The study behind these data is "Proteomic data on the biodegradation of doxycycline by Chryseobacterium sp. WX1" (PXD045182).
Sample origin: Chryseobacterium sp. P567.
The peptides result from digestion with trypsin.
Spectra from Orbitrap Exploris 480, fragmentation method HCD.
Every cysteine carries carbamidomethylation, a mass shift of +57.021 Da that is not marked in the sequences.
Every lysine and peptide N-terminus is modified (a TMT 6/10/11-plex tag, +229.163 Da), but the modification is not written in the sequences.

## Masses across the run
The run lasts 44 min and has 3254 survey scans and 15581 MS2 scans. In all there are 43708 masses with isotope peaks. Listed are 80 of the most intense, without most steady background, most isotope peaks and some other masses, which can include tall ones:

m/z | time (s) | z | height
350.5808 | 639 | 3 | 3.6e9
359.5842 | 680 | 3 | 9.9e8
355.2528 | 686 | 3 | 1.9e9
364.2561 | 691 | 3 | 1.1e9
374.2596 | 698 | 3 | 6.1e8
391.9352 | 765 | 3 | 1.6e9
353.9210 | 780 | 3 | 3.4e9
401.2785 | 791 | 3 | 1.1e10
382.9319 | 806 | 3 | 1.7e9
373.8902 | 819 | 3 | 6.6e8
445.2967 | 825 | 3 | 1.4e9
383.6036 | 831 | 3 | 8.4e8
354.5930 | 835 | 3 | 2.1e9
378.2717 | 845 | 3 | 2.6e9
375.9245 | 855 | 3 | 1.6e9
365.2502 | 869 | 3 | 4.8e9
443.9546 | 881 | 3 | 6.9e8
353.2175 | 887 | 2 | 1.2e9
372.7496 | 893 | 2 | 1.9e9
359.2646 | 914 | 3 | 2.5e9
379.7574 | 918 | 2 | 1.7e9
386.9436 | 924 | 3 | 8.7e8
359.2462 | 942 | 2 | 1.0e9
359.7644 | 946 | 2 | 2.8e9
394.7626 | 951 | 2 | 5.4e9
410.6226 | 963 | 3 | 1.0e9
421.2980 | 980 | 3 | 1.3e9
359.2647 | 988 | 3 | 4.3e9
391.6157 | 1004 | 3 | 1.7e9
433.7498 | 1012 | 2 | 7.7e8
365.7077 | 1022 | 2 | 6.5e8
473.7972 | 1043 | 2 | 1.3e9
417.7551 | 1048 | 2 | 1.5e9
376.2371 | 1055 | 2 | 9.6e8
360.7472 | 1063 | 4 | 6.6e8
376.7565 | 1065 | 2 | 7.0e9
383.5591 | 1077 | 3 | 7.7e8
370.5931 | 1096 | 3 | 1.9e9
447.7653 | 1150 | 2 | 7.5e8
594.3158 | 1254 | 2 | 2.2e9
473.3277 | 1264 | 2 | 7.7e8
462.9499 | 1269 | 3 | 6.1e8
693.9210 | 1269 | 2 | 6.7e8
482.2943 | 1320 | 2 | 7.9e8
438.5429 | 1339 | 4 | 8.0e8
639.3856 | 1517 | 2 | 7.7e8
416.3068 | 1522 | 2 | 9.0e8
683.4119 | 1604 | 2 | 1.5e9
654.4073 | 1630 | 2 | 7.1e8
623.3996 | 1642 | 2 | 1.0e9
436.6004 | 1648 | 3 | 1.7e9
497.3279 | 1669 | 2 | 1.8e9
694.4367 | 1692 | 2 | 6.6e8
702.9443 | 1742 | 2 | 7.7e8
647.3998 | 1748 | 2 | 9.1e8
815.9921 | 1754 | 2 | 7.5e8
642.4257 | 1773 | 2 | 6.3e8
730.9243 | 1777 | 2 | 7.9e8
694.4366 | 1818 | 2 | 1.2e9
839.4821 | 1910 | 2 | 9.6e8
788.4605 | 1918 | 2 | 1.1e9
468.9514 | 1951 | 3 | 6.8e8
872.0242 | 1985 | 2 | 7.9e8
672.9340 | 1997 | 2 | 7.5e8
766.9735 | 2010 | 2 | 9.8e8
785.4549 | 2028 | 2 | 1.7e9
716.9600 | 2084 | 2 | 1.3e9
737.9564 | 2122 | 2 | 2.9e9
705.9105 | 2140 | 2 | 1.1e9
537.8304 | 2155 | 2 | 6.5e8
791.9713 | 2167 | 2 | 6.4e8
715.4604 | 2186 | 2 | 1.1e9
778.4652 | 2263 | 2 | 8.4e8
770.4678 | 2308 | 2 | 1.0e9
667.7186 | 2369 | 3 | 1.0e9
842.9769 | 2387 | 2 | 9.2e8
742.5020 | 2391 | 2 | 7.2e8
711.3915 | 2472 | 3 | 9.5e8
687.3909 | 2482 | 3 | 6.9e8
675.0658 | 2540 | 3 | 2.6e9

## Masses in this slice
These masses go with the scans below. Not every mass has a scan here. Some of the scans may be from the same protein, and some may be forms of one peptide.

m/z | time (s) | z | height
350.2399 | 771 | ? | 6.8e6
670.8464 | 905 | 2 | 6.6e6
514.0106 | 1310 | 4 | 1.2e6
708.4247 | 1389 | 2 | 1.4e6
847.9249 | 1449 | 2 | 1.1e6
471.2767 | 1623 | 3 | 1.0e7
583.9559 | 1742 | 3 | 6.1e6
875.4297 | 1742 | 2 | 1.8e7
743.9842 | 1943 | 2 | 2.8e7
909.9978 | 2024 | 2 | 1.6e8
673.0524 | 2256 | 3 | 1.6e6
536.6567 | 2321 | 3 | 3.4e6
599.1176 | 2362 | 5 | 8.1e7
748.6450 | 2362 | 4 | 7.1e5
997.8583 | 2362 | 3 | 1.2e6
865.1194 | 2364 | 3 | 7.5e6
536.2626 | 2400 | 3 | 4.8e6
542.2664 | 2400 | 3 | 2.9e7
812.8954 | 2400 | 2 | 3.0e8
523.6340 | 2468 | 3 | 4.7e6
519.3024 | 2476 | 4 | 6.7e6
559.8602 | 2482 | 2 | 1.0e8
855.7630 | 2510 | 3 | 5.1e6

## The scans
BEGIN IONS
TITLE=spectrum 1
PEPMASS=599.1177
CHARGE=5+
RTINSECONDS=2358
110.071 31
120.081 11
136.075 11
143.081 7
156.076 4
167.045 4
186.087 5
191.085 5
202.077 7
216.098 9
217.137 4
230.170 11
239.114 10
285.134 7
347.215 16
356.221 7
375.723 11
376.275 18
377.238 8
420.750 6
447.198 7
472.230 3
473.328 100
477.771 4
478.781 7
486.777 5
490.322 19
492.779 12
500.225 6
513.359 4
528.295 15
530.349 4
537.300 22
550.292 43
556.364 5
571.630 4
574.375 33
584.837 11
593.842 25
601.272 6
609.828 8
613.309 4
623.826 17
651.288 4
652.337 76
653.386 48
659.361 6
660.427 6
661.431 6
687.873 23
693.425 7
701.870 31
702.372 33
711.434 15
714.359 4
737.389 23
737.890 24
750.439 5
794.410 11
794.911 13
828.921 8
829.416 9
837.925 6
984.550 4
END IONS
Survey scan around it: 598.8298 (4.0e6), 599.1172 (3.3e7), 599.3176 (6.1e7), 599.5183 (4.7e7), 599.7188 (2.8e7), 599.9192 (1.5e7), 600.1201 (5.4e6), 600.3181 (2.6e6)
Candidates, best first:
* FIYPPHDFGVANSMITNFHTPK (0.99)
Fragment ions: 110.071 is immonium H, 120.081 is immonium F, 136.075 is immonium Y, 186.087 is int. AN, 216.098 is int. TN, 230.170 is cleaved tag, 239.114 is int. HT, 285.134 is int. FH, 347.215 is y4-18^2, 356.221 is y4^2, 376.275 is y1, 377.238 is b1, 420.750 is y5-18^2, 447.198 is int. PPHD, 473.328 is y2, 477.771 is y6-18^2, 486.777 is y6^2, 490.322 is b2, 492.779 is b6^2, 500.225 is int. TNFH, 528.295 is y7-18^2, 537.300 is y7^2, 550.292 is b7^2, 556.364 is y3-18, 574.375 is y3, 584.837 is y8-18^2, 593.842 is y8^2, 623.826 is b8^2, 651.288 is int. PPHDFG, 652.337 is b9^2, 653.386 is b3, 659.361 is y9^2, 693.425 is y4-18, 701.870 is b10^2, 702.372 is b10^2+i, 711.434 is y4, 737.389 is b11^2, 737.890 is b11^2+i, 750.439 is b4, 794.410 is b12^2, 794.911 is b12^2+i, 828.921 is b13-18^2, 829.416 is b13-17^2, 837.925 is b13^2, 984.550 is b6

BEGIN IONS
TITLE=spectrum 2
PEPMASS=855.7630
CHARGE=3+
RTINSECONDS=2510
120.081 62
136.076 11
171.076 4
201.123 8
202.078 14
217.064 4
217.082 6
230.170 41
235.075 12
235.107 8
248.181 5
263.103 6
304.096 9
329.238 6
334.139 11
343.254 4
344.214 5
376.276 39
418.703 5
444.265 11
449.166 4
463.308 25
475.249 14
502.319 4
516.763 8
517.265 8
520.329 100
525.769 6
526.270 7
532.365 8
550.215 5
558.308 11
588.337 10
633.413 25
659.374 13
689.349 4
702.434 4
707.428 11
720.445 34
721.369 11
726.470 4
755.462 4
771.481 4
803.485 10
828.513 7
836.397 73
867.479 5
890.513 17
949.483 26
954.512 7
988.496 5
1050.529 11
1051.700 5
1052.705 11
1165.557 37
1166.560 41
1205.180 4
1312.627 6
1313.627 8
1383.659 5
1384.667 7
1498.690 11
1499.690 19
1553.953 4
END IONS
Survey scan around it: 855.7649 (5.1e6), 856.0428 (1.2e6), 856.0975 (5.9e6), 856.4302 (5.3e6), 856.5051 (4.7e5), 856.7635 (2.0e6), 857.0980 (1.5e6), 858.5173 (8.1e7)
Candidates, best first:
* VDNYDITDFADLSM[Oxidation]SIGSK (0.99)
Fragment ions: 120.081 is immonium F, 136.076 is immonium Y, 201.123 is int. LS, 217.064 is int. SM[Oxidation]-18, 217.082 is int. TD, 230.170 is cleaved tag, 235.075 is int. SM[Oxidation], 235.107 is int. DF-28, 263.103 is int. DF, 329.238 is b1, 334.139 is int. DFA, 376.276 is y1, 444.265 is b2, 449.166 is int. DFAD, 463.308 is y2, 502.319 is y3-18, 520.329 is y3, 558.308 is b3, 633.413 is y4, 702.434 is y5-18, 720.445 is y5, 721.369 is b4, 803.485 is y6-64, 836.397 is b5, 867.479 is y6, 890.513 is y7-64, 949.483 is b6, 954.512 is y7, 1050.529 is b7, 1165.557 is b8, 1166.560 is b8+i, 1312.627 is b9, 1313.627 is b9+i, 1383.659 is b10, 1384.667 is b10+i, 1498.690 is b11, 1499.690 is b11+i

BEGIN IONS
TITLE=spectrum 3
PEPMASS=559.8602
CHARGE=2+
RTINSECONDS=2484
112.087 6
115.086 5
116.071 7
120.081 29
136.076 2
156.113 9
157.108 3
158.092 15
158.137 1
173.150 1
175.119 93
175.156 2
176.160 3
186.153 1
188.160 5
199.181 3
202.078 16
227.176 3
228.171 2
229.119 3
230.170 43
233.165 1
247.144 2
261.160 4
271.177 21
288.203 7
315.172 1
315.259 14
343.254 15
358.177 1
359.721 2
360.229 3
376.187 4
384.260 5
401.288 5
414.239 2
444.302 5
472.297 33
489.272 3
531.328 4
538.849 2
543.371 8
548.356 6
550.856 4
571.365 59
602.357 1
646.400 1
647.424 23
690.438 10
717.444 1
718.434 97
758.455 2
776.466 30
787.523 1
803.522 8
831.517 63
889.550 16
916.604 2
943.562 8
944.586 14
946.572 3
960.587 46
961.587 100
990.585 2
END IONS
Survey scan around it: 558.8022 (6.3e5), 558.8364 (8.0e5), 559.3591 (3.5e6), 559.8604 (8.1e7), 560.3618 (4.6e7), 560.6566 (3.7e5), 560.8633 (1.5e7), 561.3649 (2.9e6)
Candidates, best first:
* IEVFLLR (0.99)
Fragment ions: 112.087 is immonium R-17, 120.081 is immonium F, 157.108 is y1-18, 158.092 is y1-17, 175.119 is y1, 199.181 is int. LL-28, 227.176 is int. LL, 229.119 is int. EV, 230.170 is cleaved tag, 233.165 is int. FL-28, 247.144 is int. VF, 261.160 is int. FL, 271.177 is y2-17, 288.203 is y2, 315.259 is a1, 343.254 is b1, 358.177 is int. EVF-18, 360.229 is int. VFL, 376.187 is int. EVF, 384.260 is y3-17, 401.288 is y3, 444.302 is a2, 472.297 is b2, 489.272 is int. EVFL, 531.328 is y4-17, 543.371 is a3, 548.356 is y4, 550.856 is prec-18^2, 571.365 is b3, 647.424 is y5, 690.438 is a4, 718.434 is b4, 758.455 is y6-18, 776.466 is y6, 803.522 is a5, 831.517 is b5

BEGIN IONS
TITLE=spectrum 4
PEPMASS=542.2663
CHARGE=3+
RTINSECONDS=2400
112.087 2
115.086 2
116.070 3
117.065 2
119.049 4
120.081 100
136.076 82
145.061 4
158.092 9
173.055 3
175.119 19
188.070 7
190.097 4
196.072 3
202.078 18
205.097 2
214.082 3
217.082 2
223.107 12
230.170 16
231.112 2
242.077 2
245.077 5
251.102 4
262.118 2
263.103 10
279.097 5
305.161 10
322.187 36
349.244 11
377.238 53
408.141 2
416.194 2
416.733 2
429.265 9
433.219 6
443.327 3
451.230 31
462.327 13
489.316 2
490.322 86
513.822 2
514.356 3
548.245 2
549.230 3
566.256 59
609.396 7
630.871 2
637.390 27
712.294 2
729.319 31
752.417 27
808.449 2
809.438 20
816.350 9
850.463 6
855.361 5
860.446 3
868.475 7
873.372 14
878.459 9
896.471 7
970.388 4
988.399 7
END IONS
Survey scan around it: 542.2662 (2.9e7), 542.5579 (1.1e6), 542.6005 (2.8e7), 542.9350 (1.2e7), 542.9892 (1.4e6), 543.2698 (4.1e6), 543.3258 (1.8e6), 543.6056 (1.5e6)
Candidates, best first:
* FLFDGSYDEFR (0.99)
Fragment ions: 112.087 is immonium R-17, 117.065 is int. GS-28, 120.081 is immonium F, 136.076 is immonium Y, 145.061 is int. GS, 158.092 is y1-17, 173.055 is int. DG, 175.119 is y1, 217.082 is int. DE-28, 223.107 is int. SY-28, 230.170 is cleaved tag, 245.077 is int. DE, 251.102 is int. SY, 263.103 is int. FD, 279.097 is int. YD, 305.161 is y2-17, 322.187 is y2, 349.244 is a1, 377.238 is b1, 408.141 is int. YDE, 433.219 is y3-18, 451.230 is y3, 462.327 is a2, 490.322 is b2, 548.245 is y4-18, 549.230 is y4-17, 566.256 is y4, 609.396 is a3, 637.390 is b3, 712.294 is y5-17, 729.319 is y5, 752.417 is b4, 809.438 is b5, 816.350 is y6, 855.361 is y7-18, 868.475 is a6, 873.372 is y7, 878.459 is b6-18, 896.471 is b6, 970.388 is y8-18, 988.399 is y8

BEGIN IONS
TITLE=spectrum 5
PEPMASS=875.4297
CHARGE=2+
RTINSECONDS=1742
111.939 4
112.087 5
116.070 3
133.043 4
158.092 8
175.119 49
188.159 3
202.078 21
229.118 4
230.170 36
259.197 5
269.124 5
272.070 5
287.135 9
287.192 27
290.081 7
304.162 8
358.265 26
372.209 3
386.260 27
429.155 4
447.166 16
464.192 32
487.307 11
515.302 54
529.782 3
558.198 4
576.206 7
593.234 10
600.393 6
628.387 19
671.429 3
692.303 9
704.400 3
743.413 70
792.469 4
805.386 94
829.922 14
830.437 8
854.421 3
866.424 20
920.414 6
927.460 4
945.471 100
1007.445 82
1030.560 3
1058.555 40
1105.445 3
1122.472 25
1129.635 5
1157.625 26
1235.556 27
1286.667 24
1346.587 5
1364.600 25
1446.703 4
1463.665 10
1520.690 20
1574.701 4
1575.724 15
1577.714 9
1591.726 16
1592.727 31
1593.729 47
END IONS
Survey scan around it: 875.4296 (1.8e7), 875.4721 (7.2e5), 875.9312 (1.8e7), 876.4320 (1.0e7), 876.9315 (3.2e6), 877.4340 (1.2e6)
Candidates, best first:
* GVEIDSDLVECER (0.99)
Fragment ions: 112.087 is immonium R-17, 133.043 is immonium C(cam), 158.092 is y1-17, 175.119 is y1, 229.118 is int. VE, 230.170 is cleaved tag, 259.197 is a1, 272.070 is int. EC-18, 287.135 is y2-17, 287.192 is b1, 290.081 is int. EC, 304.162 is y2, 358.265 is a2, 386.260 is b2, 447.166 is y3-17, 464.192 is y3, 487.307 is a3, 515.302 is b3, 576.206 is y4-17, 593.234 is y4, 600.393 is a4, 628.387 is b4, 692.303 is y5, 743.413 is b5, 805.386 is y6, 866.424 is prec-18^2, 920.414 is y7, 927.460 is b7-18, 945.471 is b7, 1007.445 is y8, 1030.560 is a8, 1058.555 is b8, 1105.445 is y9-17, 1122.472 is y9, 1129.635 is a9, 1157.625 is b9, 1235.556 is y10, 1286.667 is b10, 1346.587 is y11-18, 1364.600 is y11, 1446.703 is b11, 1463.665 is y12

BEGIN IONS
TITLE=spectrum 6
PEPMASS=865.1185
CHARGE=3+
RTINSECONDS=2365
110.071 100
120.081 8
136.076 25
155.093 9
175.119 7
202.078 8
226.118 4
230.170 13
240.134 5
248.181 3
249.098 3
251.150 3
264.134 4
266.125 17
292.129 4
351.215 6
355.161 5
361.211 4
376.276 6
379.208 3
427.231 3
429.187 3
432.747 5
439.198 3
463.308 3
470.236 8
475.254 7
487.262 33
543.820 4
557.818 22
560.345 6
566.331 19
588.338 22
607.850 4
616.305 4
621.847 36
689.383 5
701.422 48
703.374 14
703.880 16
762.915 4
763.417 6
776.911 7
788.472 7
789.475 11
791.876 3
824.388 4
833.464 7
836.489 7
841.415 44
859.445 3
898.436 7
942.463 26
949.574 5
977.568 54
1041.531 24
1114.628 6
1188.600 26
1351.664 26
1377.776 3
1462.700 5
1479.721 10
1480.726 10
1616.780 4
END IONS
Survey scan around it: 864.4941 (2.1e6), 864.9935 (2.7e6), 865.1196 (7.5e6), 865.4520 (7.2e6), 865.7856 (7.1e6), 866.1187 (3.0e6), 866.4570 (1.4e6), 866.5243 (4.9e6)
Candidates, best first:
* MNILYIHQYFVTPQEPGGTR (0.99)
Fragment ions: 110.071 is immonium H, 120.081 is immonium F, 136.076 is immonium Y, 175.119 is y1, 226.118 is int. PQ, 230.170 is cleaved tag, 251.150 is int. IH, 264.134 is int. QY-28, 266.125 is int. HQ, 292.129 is int. QY, 355.161 is int. PQE, 361.211 is b1, 379.208 is int. IHQ, 429.187 is int. HQY, 439.198 is int. QYF, 470.236 is y5-17, 475.254 is b2, 487.262 is y5, 557.818 is b7^2, 560.345 is a3, 588.338 is b3, 616.305 is y6, 621.847 is b8^2, 701.422 is b4, 703.374 is b9^2, 703.880 is b9^2+i, 776.911 is b10^2, 824.388 is y8-17, 841.415 is y8, 859.445 is prec-17^3, 942.463 is y9, 949.574 is a6, 977.568 is b6, 1041.531 is y10, 1114.628 is b7, 1188.600 is y11, 1351.664 is y12, 1462.700 is y13-17, 1479.721 is y13, 1480.726 is y13+i, 1616.780 is y14

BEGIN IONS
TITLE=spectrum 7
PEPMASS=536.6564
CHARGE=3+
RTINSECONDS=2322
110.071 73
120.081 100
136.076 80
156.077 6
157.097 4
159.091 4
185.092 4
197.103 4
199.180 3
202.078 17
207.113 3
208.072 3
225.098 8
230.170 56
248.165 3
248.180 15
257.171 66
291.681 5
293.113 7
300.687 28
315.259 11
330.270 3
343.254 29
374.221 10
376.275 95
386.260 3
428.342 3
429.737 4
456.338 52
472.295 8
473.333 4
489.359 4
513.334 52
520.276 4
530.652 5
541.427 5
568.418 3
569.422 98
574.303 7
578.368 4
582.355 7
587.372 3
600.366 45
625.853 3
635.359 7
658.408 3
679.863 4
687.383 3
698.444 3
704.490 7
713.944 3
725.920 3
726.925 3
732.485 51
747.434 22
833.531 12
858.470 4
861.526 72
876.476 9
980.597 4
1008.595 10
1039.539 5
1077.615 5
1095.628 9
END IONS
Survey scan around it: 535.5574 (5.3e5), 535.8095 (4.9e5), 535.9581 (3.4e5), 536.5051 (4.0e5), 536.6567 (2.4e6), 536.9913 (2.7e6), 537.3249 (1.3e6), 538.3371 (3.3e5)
Candidates, best first:
* ILLYEFSHK (0.99)
Fragment ions: 110.071 is immonium H, 120.081 is immonium F, 136.076 is immonium Y, 197.103 is int. SH-28, 225.098 is int. SH, 230.170 is cleaved tag, 257.171 is y2^2, 291.681 is y3-18^2, 293.113 is int. YE, 300.687 is y3^2, 315.259 is a1, 343.254 is b1, 374.221 is y4^2, 376.275 is y1, 428.342 is a2, 429.737 is y5-18^2, 456.338 is b2, 513.334 is y2, 520.276 is y6^2, 530.652 is prec-18^3, 541.427 is a3, 569.422 is b3, 582.355 is y3-18, 600.366 is y3, 704.490 is a4, 732.485 is b4, 747.434 is y4, 833.531 is a5, 858.470 is y5-18, 861.526 is b5, 876.476 is y5, 980.597 is a6, 1008.595 is b6, 1039.539 is y6, 1077.615 is b7-18, 1095.628 is b7

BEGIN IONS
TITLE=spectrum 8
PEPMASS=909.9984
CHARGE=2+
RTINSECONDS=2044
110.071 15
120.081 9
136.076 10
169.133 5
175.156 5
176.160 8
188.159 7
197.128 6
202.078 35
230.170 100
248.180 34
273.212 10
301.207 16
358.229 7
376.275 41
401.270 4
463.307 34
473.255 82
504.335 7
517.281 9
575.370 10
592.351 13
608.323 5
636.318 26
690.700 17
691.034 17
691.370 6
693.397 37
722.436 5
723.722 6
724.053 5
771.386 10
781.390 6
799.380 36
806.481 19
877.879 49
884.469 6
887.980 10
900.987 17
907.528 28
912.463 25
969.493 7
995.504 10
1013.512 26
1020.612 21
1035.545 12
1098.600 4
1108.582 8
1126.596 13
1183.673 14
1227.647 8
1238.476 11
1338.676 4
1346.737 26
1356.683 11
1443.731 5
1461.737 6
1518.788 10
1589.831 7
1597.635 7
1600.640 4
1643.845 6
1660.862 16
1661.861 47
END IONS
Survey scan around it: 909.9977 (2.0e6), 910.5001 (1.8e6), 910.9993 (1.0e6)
Candidates, best first:
* AGDYYLTITESK (0.99)
Fragment ions: 136.076 is immonium Y, 230.170 is cleaved tag, 273.212 is a1, 301.207 is b1, 358.229 is b2, 376.275 is y1, 463.307 is y2, 473.255 is b3, 592.351 is y3, 608.323 is a4, 636.318 is b4, 693.397 is y4, 771.386 is a5, 799.380 is b5, 806.481 is y5, 884.469 is a6, 900.987 is prec-18^2, 907.528 is y6, 912.463 is b6, 995.504 is b7-18, 1013.512 is b7, 1020.612 is y7, 1098.600 is a8, 1108.582 is b8-18, 1126.596 is b8, 1183.673 is y8, 1227.647 is b9, 1338.676 is b10-18, 1346.737 is y9, 1356.683 is b10, 1443.731 is b11, 1518.788 is y11

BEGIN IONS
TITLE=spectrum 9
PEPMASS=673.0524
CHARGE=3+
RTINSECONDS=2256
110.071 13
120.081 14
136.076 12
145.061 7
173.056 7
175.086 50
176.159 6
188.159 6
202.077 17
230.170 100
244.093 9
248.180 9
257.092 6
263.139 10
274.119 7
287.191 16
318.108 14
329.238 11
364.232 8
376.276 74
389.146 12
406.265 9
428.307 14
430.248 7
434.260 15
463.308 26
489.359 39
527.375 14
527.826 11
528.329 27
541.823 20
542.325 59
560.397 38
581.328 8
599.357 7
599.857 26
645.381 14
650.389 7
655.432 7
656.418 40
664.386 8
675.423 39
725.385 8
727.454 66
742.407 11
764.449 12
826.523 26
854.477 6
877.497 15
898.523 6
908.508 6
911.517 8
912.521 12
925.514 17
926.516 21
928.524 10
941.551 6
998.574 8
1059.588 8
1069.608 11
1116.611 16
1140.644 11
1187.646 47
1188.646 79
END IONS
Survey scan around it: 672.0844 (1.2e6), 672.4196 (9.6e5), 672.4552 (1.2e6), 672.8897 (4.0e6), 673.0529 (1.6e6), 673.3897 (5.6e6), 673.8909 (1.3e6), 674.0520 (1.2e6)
Candidates, best first: no confident match

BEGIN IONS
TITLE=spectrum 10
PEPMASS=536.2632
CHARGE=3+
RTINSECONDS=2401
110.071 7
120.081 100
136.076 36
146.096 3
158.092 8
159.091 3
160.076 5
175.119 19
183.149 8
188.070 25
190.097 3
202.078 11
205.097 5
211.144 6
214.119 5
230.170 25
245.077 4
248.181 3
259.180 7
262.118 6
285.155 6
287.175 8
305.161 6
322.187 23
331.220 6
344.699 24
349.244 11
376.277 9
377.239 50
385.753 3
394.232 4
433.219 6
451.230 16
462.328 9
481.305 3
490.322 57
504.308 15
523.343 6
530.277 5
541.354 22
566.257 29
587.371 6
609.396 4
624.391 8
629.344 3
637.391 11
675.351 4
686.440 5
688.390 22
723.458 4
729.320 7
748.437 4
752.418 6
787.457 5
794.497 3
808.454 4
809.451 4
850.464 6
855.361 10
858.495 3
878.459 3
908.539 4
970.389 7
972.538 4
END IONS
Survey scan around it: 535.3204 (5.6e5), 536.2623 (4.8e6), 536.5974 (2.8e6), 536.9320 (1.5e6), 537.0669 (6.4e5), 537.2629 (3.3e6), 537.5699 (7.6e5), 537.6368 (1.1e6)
Against scan 4, the neutral mass is about 18.01 Da lighter. Shared peaks include that scan's b2, b3, b4, y1, y2, y3, y4 and y5. Moved by the same mass: that scan's b6 to 878.459, y7 to 855.361, y8 to 970.389.
Candidates, best first:
* FLFDGS[Dehydrated]YDEFR (0.90)
Fragment ions: 120.081 is immonium F, 136.076 is immonium Y, 158.092 is y1-17, 175.119 is y1, 230.170 is cleaved tag, 245.077 is int. DE, 305.161 is y2-17, 322.187 is y2, 349.244 is a1, 377.239 is b1, 433.219 is y3-18, 451.230 is y3, 462.328 is a2, 490.322 is b2, 566.257 is y4, 609.396 is a3, 637.391 is b3, 729.320 is y5, 752.418 is b4, 850.464 is a6, 855.361 is y7, 878.459 is b6, 970.389 is y8

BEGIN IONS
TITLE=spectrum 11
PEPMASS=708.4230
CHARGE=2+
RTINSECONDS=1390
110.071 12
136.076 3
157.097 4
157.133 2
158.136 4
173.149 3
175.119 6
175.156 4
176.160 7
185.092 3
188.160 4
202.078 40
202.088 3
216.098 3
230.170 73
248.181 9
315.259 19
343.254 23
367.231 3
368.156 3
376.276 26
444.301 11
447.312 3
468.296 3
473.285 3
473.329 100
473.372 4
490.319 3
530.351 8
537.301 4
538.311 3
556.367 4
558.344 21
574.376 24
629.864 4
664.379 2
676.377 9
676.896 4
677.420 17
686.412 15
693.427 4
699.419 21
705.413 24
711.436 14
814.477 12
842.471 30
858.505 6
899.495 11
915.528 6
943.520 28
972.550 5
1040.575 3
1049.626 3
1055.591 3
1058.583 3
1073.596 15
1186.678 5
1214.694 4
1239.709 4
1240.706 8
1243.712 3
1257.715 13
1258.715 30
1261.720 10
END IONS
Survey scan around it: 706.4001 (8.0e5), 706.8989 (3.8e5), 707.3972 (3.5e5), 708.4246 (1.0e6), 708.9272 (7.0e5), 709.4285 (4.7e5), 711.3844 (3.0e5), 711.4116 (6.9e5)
Relative to scan 1, the neutral mass is about 1575.72 Da lighter. The peaks in common include that scan's y1, y2, y3, y4 and y7^2.
Candidates, best first:
* ITNFHTPK (0.99)
Fragment ions: 110.071 is immonium H, 216.098 is int. TN, 230.170 is cleaved tag, 315.259 is a1, 343.254 is b1, 376.276 is y1, 444.301 is b2, 473.329 is y2, 530.351 is a3, 537.301 is y7^2, 556.367 is y3-18, 558.344 is b3, 574.376 is y3, 677.420 is a4, 693.427 is y4-18, 699.419 is prec-18^2, 705.413 is b4, 711.436 is y4, 814.477 is a5, 842.471 is b5, 858.505 is y5, 915.528 is a6, 943.520 is b6, 972.550 is y6, 1040.575 is b7, 1055.591 is y7-18, 1073.596 is y7

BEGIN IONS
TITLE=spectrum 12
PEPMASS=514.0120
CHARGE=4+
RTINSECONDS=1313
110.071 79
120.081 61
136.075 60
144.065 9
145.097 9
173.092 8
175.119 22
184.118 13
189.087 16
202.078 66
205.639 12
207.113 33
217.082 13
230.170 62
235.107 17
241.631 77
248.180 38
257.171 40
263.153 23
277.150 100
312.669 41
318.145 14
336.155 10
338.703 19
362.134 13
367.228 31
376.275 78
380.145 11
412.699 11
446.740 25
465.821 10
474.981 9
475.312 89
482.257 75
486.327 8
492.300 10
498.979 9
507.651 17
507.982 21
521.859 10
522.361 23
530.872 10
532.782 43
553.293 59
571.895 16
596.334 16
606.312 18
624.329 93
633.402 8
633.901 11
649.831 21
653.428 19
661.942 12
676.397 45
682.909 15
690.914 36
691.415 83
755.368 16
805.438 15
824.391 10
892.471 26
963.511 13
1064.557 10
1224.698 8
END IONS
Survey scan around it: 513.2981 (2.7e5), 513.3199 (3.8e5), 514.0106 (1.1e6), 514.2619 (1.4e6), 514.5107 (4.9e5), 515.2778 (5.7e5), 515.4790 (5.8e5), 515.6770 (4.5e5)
Candidates, best first:
* HDAAMSFTASEYHK (0.99)
Fragment ions: 110.071 is immonium H, 120.081 is immonium F, 136.075 is immonium Y, 145.097 is int. TA-28, 173.092 is int. TA, 184.118 is b1^2, 189.087 is int. SE-28, 207.113 is int. SF-28, 217.082 is int. SE, 230.170 is cleaved tag, 235.107 is int. SF, 241.631 is b2^2, 257.171 is y2^2, 277.150 is b3^2, 312.669 is b4^2, 318.145 is int. SFT-18, 336.155 is int. SFT, 338.703 is y3^2, 362.134 is int. SEY-18, 367.228 is b1, 376.275 is y1, 380.145 is int. SEY, 412.699 is b6-18^2, 446.740 is y5^2, 482.257 is b2, 532.782 is y7^2, 553.293 is b3, 596.334 is a4, 606.312 is y8^2, 624.329 is b4, 649.831 is y9^2, 676.397 is y3, 755.368 is b5, 805.438 is y4, 824.391 is b6-18, 892.471 is y5, 963.511 is y6, 1064.557 is y7

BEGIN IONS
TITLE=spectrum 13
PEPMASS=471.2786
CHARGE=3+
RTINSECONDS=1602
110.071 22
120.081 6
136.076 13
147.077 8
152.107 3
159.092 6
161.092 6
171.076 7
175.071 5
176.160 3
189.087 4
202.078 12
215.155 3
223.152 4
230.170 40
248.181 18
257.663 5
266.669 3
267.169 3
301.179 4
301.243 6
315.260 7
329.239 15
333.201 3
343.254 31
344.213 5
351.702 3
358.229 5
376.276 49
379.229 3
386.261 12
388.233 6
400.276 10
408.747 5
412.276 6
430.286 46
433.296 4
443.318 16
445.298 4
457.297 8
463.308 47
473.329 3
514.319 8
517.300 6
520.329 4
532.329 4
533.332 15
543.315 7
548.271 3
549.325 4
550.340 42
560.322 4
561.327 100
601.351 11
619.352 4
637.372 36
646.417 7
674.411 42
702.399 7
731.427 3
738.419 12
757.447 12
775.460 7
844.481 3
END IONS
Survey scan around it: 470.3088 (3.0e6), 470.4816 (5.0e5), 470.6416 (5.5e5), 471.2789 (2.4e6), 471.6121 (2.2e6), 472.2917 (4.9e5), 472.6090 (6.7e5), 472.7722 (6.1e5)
Candidates, best first:
* VTMLTSSSK (0.99)
Fragment ions: 147.077 is int. SS-28, 161.092 is int. TS-28, 171.076 is int. TS-18, 175.071 is int. SS, 189.087 is int. TS, 223.152 is y2-18^2, 230.170 is cleaved tag, 266.669 is y3-18^2, 301.243 is a1, 329.239 is b1, 376.276 is y1, 412.276 is b2-18, 430.286 is b2, 445.298 is y2-18, 463.308 is y2, 532.329 is y3-18, 533.332 is a3, 543.315 is b3-18, 550.340 is y3, 561.327 is b3, 637.372 is y4, 646.417 is a4, 674.411 is b4, 738.419 is y5, 757.447 is b5-18, 775.460 is b5, 844.481 is b6-18

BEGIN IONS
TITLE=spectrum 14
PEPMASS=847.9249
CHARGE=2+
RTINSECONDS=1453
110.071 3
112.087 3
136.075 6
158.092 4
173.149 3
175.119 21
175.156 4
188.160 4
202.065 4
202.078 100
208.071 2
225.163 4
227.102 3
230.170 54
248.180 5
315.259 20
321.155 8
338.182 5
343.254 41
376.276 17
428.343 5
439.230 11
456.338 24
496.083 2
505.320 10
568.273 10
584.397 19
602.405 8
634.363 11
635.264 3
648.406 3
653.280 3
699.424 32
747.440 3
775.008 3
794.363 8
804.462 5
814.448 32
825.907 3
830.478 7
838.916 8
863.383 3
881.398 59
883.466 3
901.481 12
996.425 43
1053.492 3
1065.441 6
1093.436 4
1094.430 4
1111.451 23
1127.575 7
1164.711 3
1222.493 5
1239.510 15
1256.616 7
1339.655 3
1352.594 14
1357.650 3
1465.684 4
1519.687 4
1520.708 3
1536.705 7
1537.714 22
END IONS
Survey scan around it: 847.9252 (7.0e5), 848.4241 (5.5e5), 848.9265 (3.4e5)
Candidates, best first:
* LIQN[Deamidated]DSPEETYR (0.99)
Fragment ions: 112.087 is immonium R-17, 136.075 is immonium Y, 158.092 is y1-17, 175.119 is y1, 227.102 is int. PE, 230.170 is cleaved tag, 315.259 is a1, 321.155 is y2-17, 338.182 is y2, 343.254 is b1, 428.343 is a2, 439.230 is y3, 456.338 is b2, 568.273 is y4, 584.397 is b3, 699.424 is b4, 794.363 is y6, 814.448 is b5, 838.916 is prec-18^2, 863.383 is y7-18, 881.398 is y7, 883.466 is b6-18, 901.481 is b6, 996.425 is y8, 1093.436 is y9-18, 1094.430 is y9-17, 1111.451 is y9, 1127.575 is b8, 1222.493 is y10-17, 1239.510 is y10, 1256.616 is b9, 1339.655 is b10-18, 1352.594 is y11

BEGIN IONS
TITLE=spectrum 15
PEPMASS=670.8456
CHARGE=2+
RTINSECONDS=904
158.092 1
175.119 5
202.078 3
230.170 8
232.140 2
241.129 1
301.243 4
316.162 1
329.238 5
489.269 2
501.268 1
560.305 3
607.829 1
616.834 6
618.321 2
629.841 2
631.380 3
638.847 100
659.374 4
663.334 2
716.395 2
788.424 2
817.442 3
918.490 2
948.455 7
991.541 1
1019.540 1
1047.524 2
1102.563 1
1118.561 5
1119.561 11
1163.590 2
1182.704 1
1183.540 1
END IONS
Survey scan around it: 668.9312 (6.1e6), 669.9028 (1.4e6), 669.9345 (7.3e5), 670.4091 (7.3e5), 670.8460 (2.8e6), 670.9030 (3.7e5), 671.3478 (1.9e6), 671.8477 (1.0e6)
Candidates, best first:
* VCAVGTTTM[Oxidation]R (0.99)
Fragment ions: 158.092 is y1-17, 175.119 is y1, 230.170 is cleaved tag, 301.243 is a1, 329.238 is b1, 489.269 is b2, 560.305 is b3, 618.321 is y6-64, 631.380 is a4, 638.847 is prec-64^2, 659.374 is b4, 716.395 is b5, 788.424 is y8-64, 817.442 is b6, 918.490 is b7, 948.455 is y9-64, 991.541 is a8, 1019.540 is b8

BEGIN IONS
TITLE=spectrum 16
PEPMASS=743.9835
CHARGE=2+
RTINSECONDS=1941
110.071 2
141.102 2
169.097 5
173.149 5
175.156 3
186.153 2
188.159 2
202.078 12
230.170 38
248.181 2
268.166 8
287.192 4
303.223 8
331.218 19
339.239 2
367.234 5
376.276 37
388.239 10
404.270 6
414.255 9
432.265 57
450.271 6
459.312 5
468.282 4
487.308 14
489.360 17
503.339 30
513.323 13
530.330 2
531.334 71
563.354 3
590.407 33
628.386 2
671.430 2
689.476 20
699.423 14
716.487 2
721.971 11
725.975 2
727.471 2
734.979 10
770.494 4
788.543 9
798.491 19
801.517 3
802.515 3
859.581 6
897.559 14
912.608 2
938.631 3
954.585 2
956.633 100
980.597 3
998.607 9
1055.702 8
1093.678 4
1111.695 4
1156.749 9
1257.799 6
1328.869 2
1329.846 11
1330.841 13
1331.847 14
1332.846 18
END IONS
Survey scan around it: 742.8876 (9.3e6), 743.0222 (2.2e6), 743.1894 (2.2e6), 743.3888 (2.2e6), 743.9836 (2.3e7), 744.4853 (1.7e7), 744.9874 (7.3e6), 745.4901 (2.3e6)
Candidates, best first:
* TTVPAVVTIK (0.99)
Fragment ions: 141.102 is int. PA-28, 169.097 is int. PA, 230.170 is cleaved tag, 268.166 is int. VPA, 303.223 is a1, 331.218 is b1, 367.234 is int. VPAV, 376.276 is y1, 404.270 is a2, 414.255 is b2-18, 432.265 is b2, 468.282 is int. PAVVT, 489.360 is y2, 503.339 is a3, 513.323 is b3-18, 531.334 is b3, 590.407 is y3, 628.386 is b4, 671.430 is a5, 689.476 is y4, 699.423 is b5, 734.979 is prec-18^2, 770.494 is a6, 788.543 is y5, 798.491 is b6, 859.581 is y6, 897.559 is b7, 938.631 is y7-18, 956.633 is y7, 980.597 is b8-18, 998.607 is b8, 1055.702 is y8, 1093.678 is b9-18, 1111.695 is b9, 1156.749 is y9

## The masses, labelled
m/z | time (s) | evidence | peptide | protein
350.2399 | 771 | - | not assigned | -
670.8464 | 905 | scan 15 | VCAVGTTTM[Oxidation]R | queA
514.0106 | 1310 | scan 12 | HDAAMSFTASEYHK | pyrB
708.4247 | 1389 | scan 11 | ITNFHTPK | queA
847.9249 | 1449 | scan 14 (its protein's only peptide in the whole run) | LIQN[Deamidated]DSPEETYR | ABC transporter ATP-binding protein (A0A411DQ50) (rests on one peptide)
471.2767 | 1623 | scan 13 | VTMLTSSSK | Glycosyltransferase WbuB (A0A411DQU2)
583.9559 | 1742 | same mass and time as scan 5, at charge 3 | GVEIDSDLVECER | pyrB
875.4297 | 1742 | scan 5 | GVEIDSDLVECER | pyrB
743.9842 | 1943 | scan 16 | TTVPAVVTIK | PDZ domain-containing protein (A0A411DNM0)
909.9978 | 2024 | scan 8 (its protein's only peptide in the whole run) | AGDYYLTITESK | DNA-binding protein (A0A0N0ZV13) (rests on one peptide)
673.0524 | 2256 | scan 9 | not assigned | -
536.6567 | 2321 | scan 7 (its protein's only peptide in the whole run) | ILLYEFSHK | AraC family transcriptional regulator (A0A411DL80) (rests on one peptide)
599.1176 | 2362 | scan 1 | FIYPPHDFGVANSMITNFHTPK | queA
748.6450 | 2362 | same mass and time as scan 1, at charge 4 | FIYPPHDFGVANSMITNFHTPK | queA
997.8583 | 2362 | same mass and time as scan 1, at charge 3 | FIYPPHDFGVANSMITNFHTPK | queA
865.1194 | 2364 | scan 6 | MNILYIHQYFVTPQEPGGTR | Glycosyltransferase WbuB (A0A411DQU2)
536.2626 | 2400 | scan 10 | FLFDGS[Dehydrated]YDEFR | queA
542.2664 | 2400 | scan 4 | FLFDGSYDEFR | queA
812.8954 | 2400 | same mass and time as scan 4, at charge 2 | FLFDGSYDEFR | queA
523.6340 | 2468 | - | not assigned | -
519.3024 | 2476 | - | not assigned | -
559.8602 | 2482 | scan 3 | IEVFLLR | queA
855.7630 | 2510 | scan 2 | VDNYDITDFADLSM[Oxidation]SIGSK | PDZ domain-containing protein (A0A411DNM0)

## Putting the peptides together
- Scans 1, 3, 4, 10, 11 and 15: 5 peptides of S-adenosylmethionine:tRNA ribosyltransferase-isomerase (queA, A0A411DME1, Chryseobacterium indologenes). These scans cover residues 79-85, 135-145, 257-266 and 288-309 of its 349 residues.
- Scans 2 and 16: 2 peptides of PDZ domain-containing protein (EU348_12490, A0A411DNM0, Chryseobacterium indologenes). These scans cover residues 68-77 and 359-377 of its 508 residues.
- Scans 5 and 12: 2 peptides of Aspartate carbamoyltransferase (pyrB, A0AAD0YT14, Chryseobacterium indologenes). These scans cover residues 214-227 and 254-266 of its 296 residues.
- Scans 6 and 13: 2 peptides of Glycosyltransferase WbuB (EU348_16710, A0A411DQU2, Chryseobacterium indologenes). These scans cover residues 1-20 and 35-43 of its 395 residues.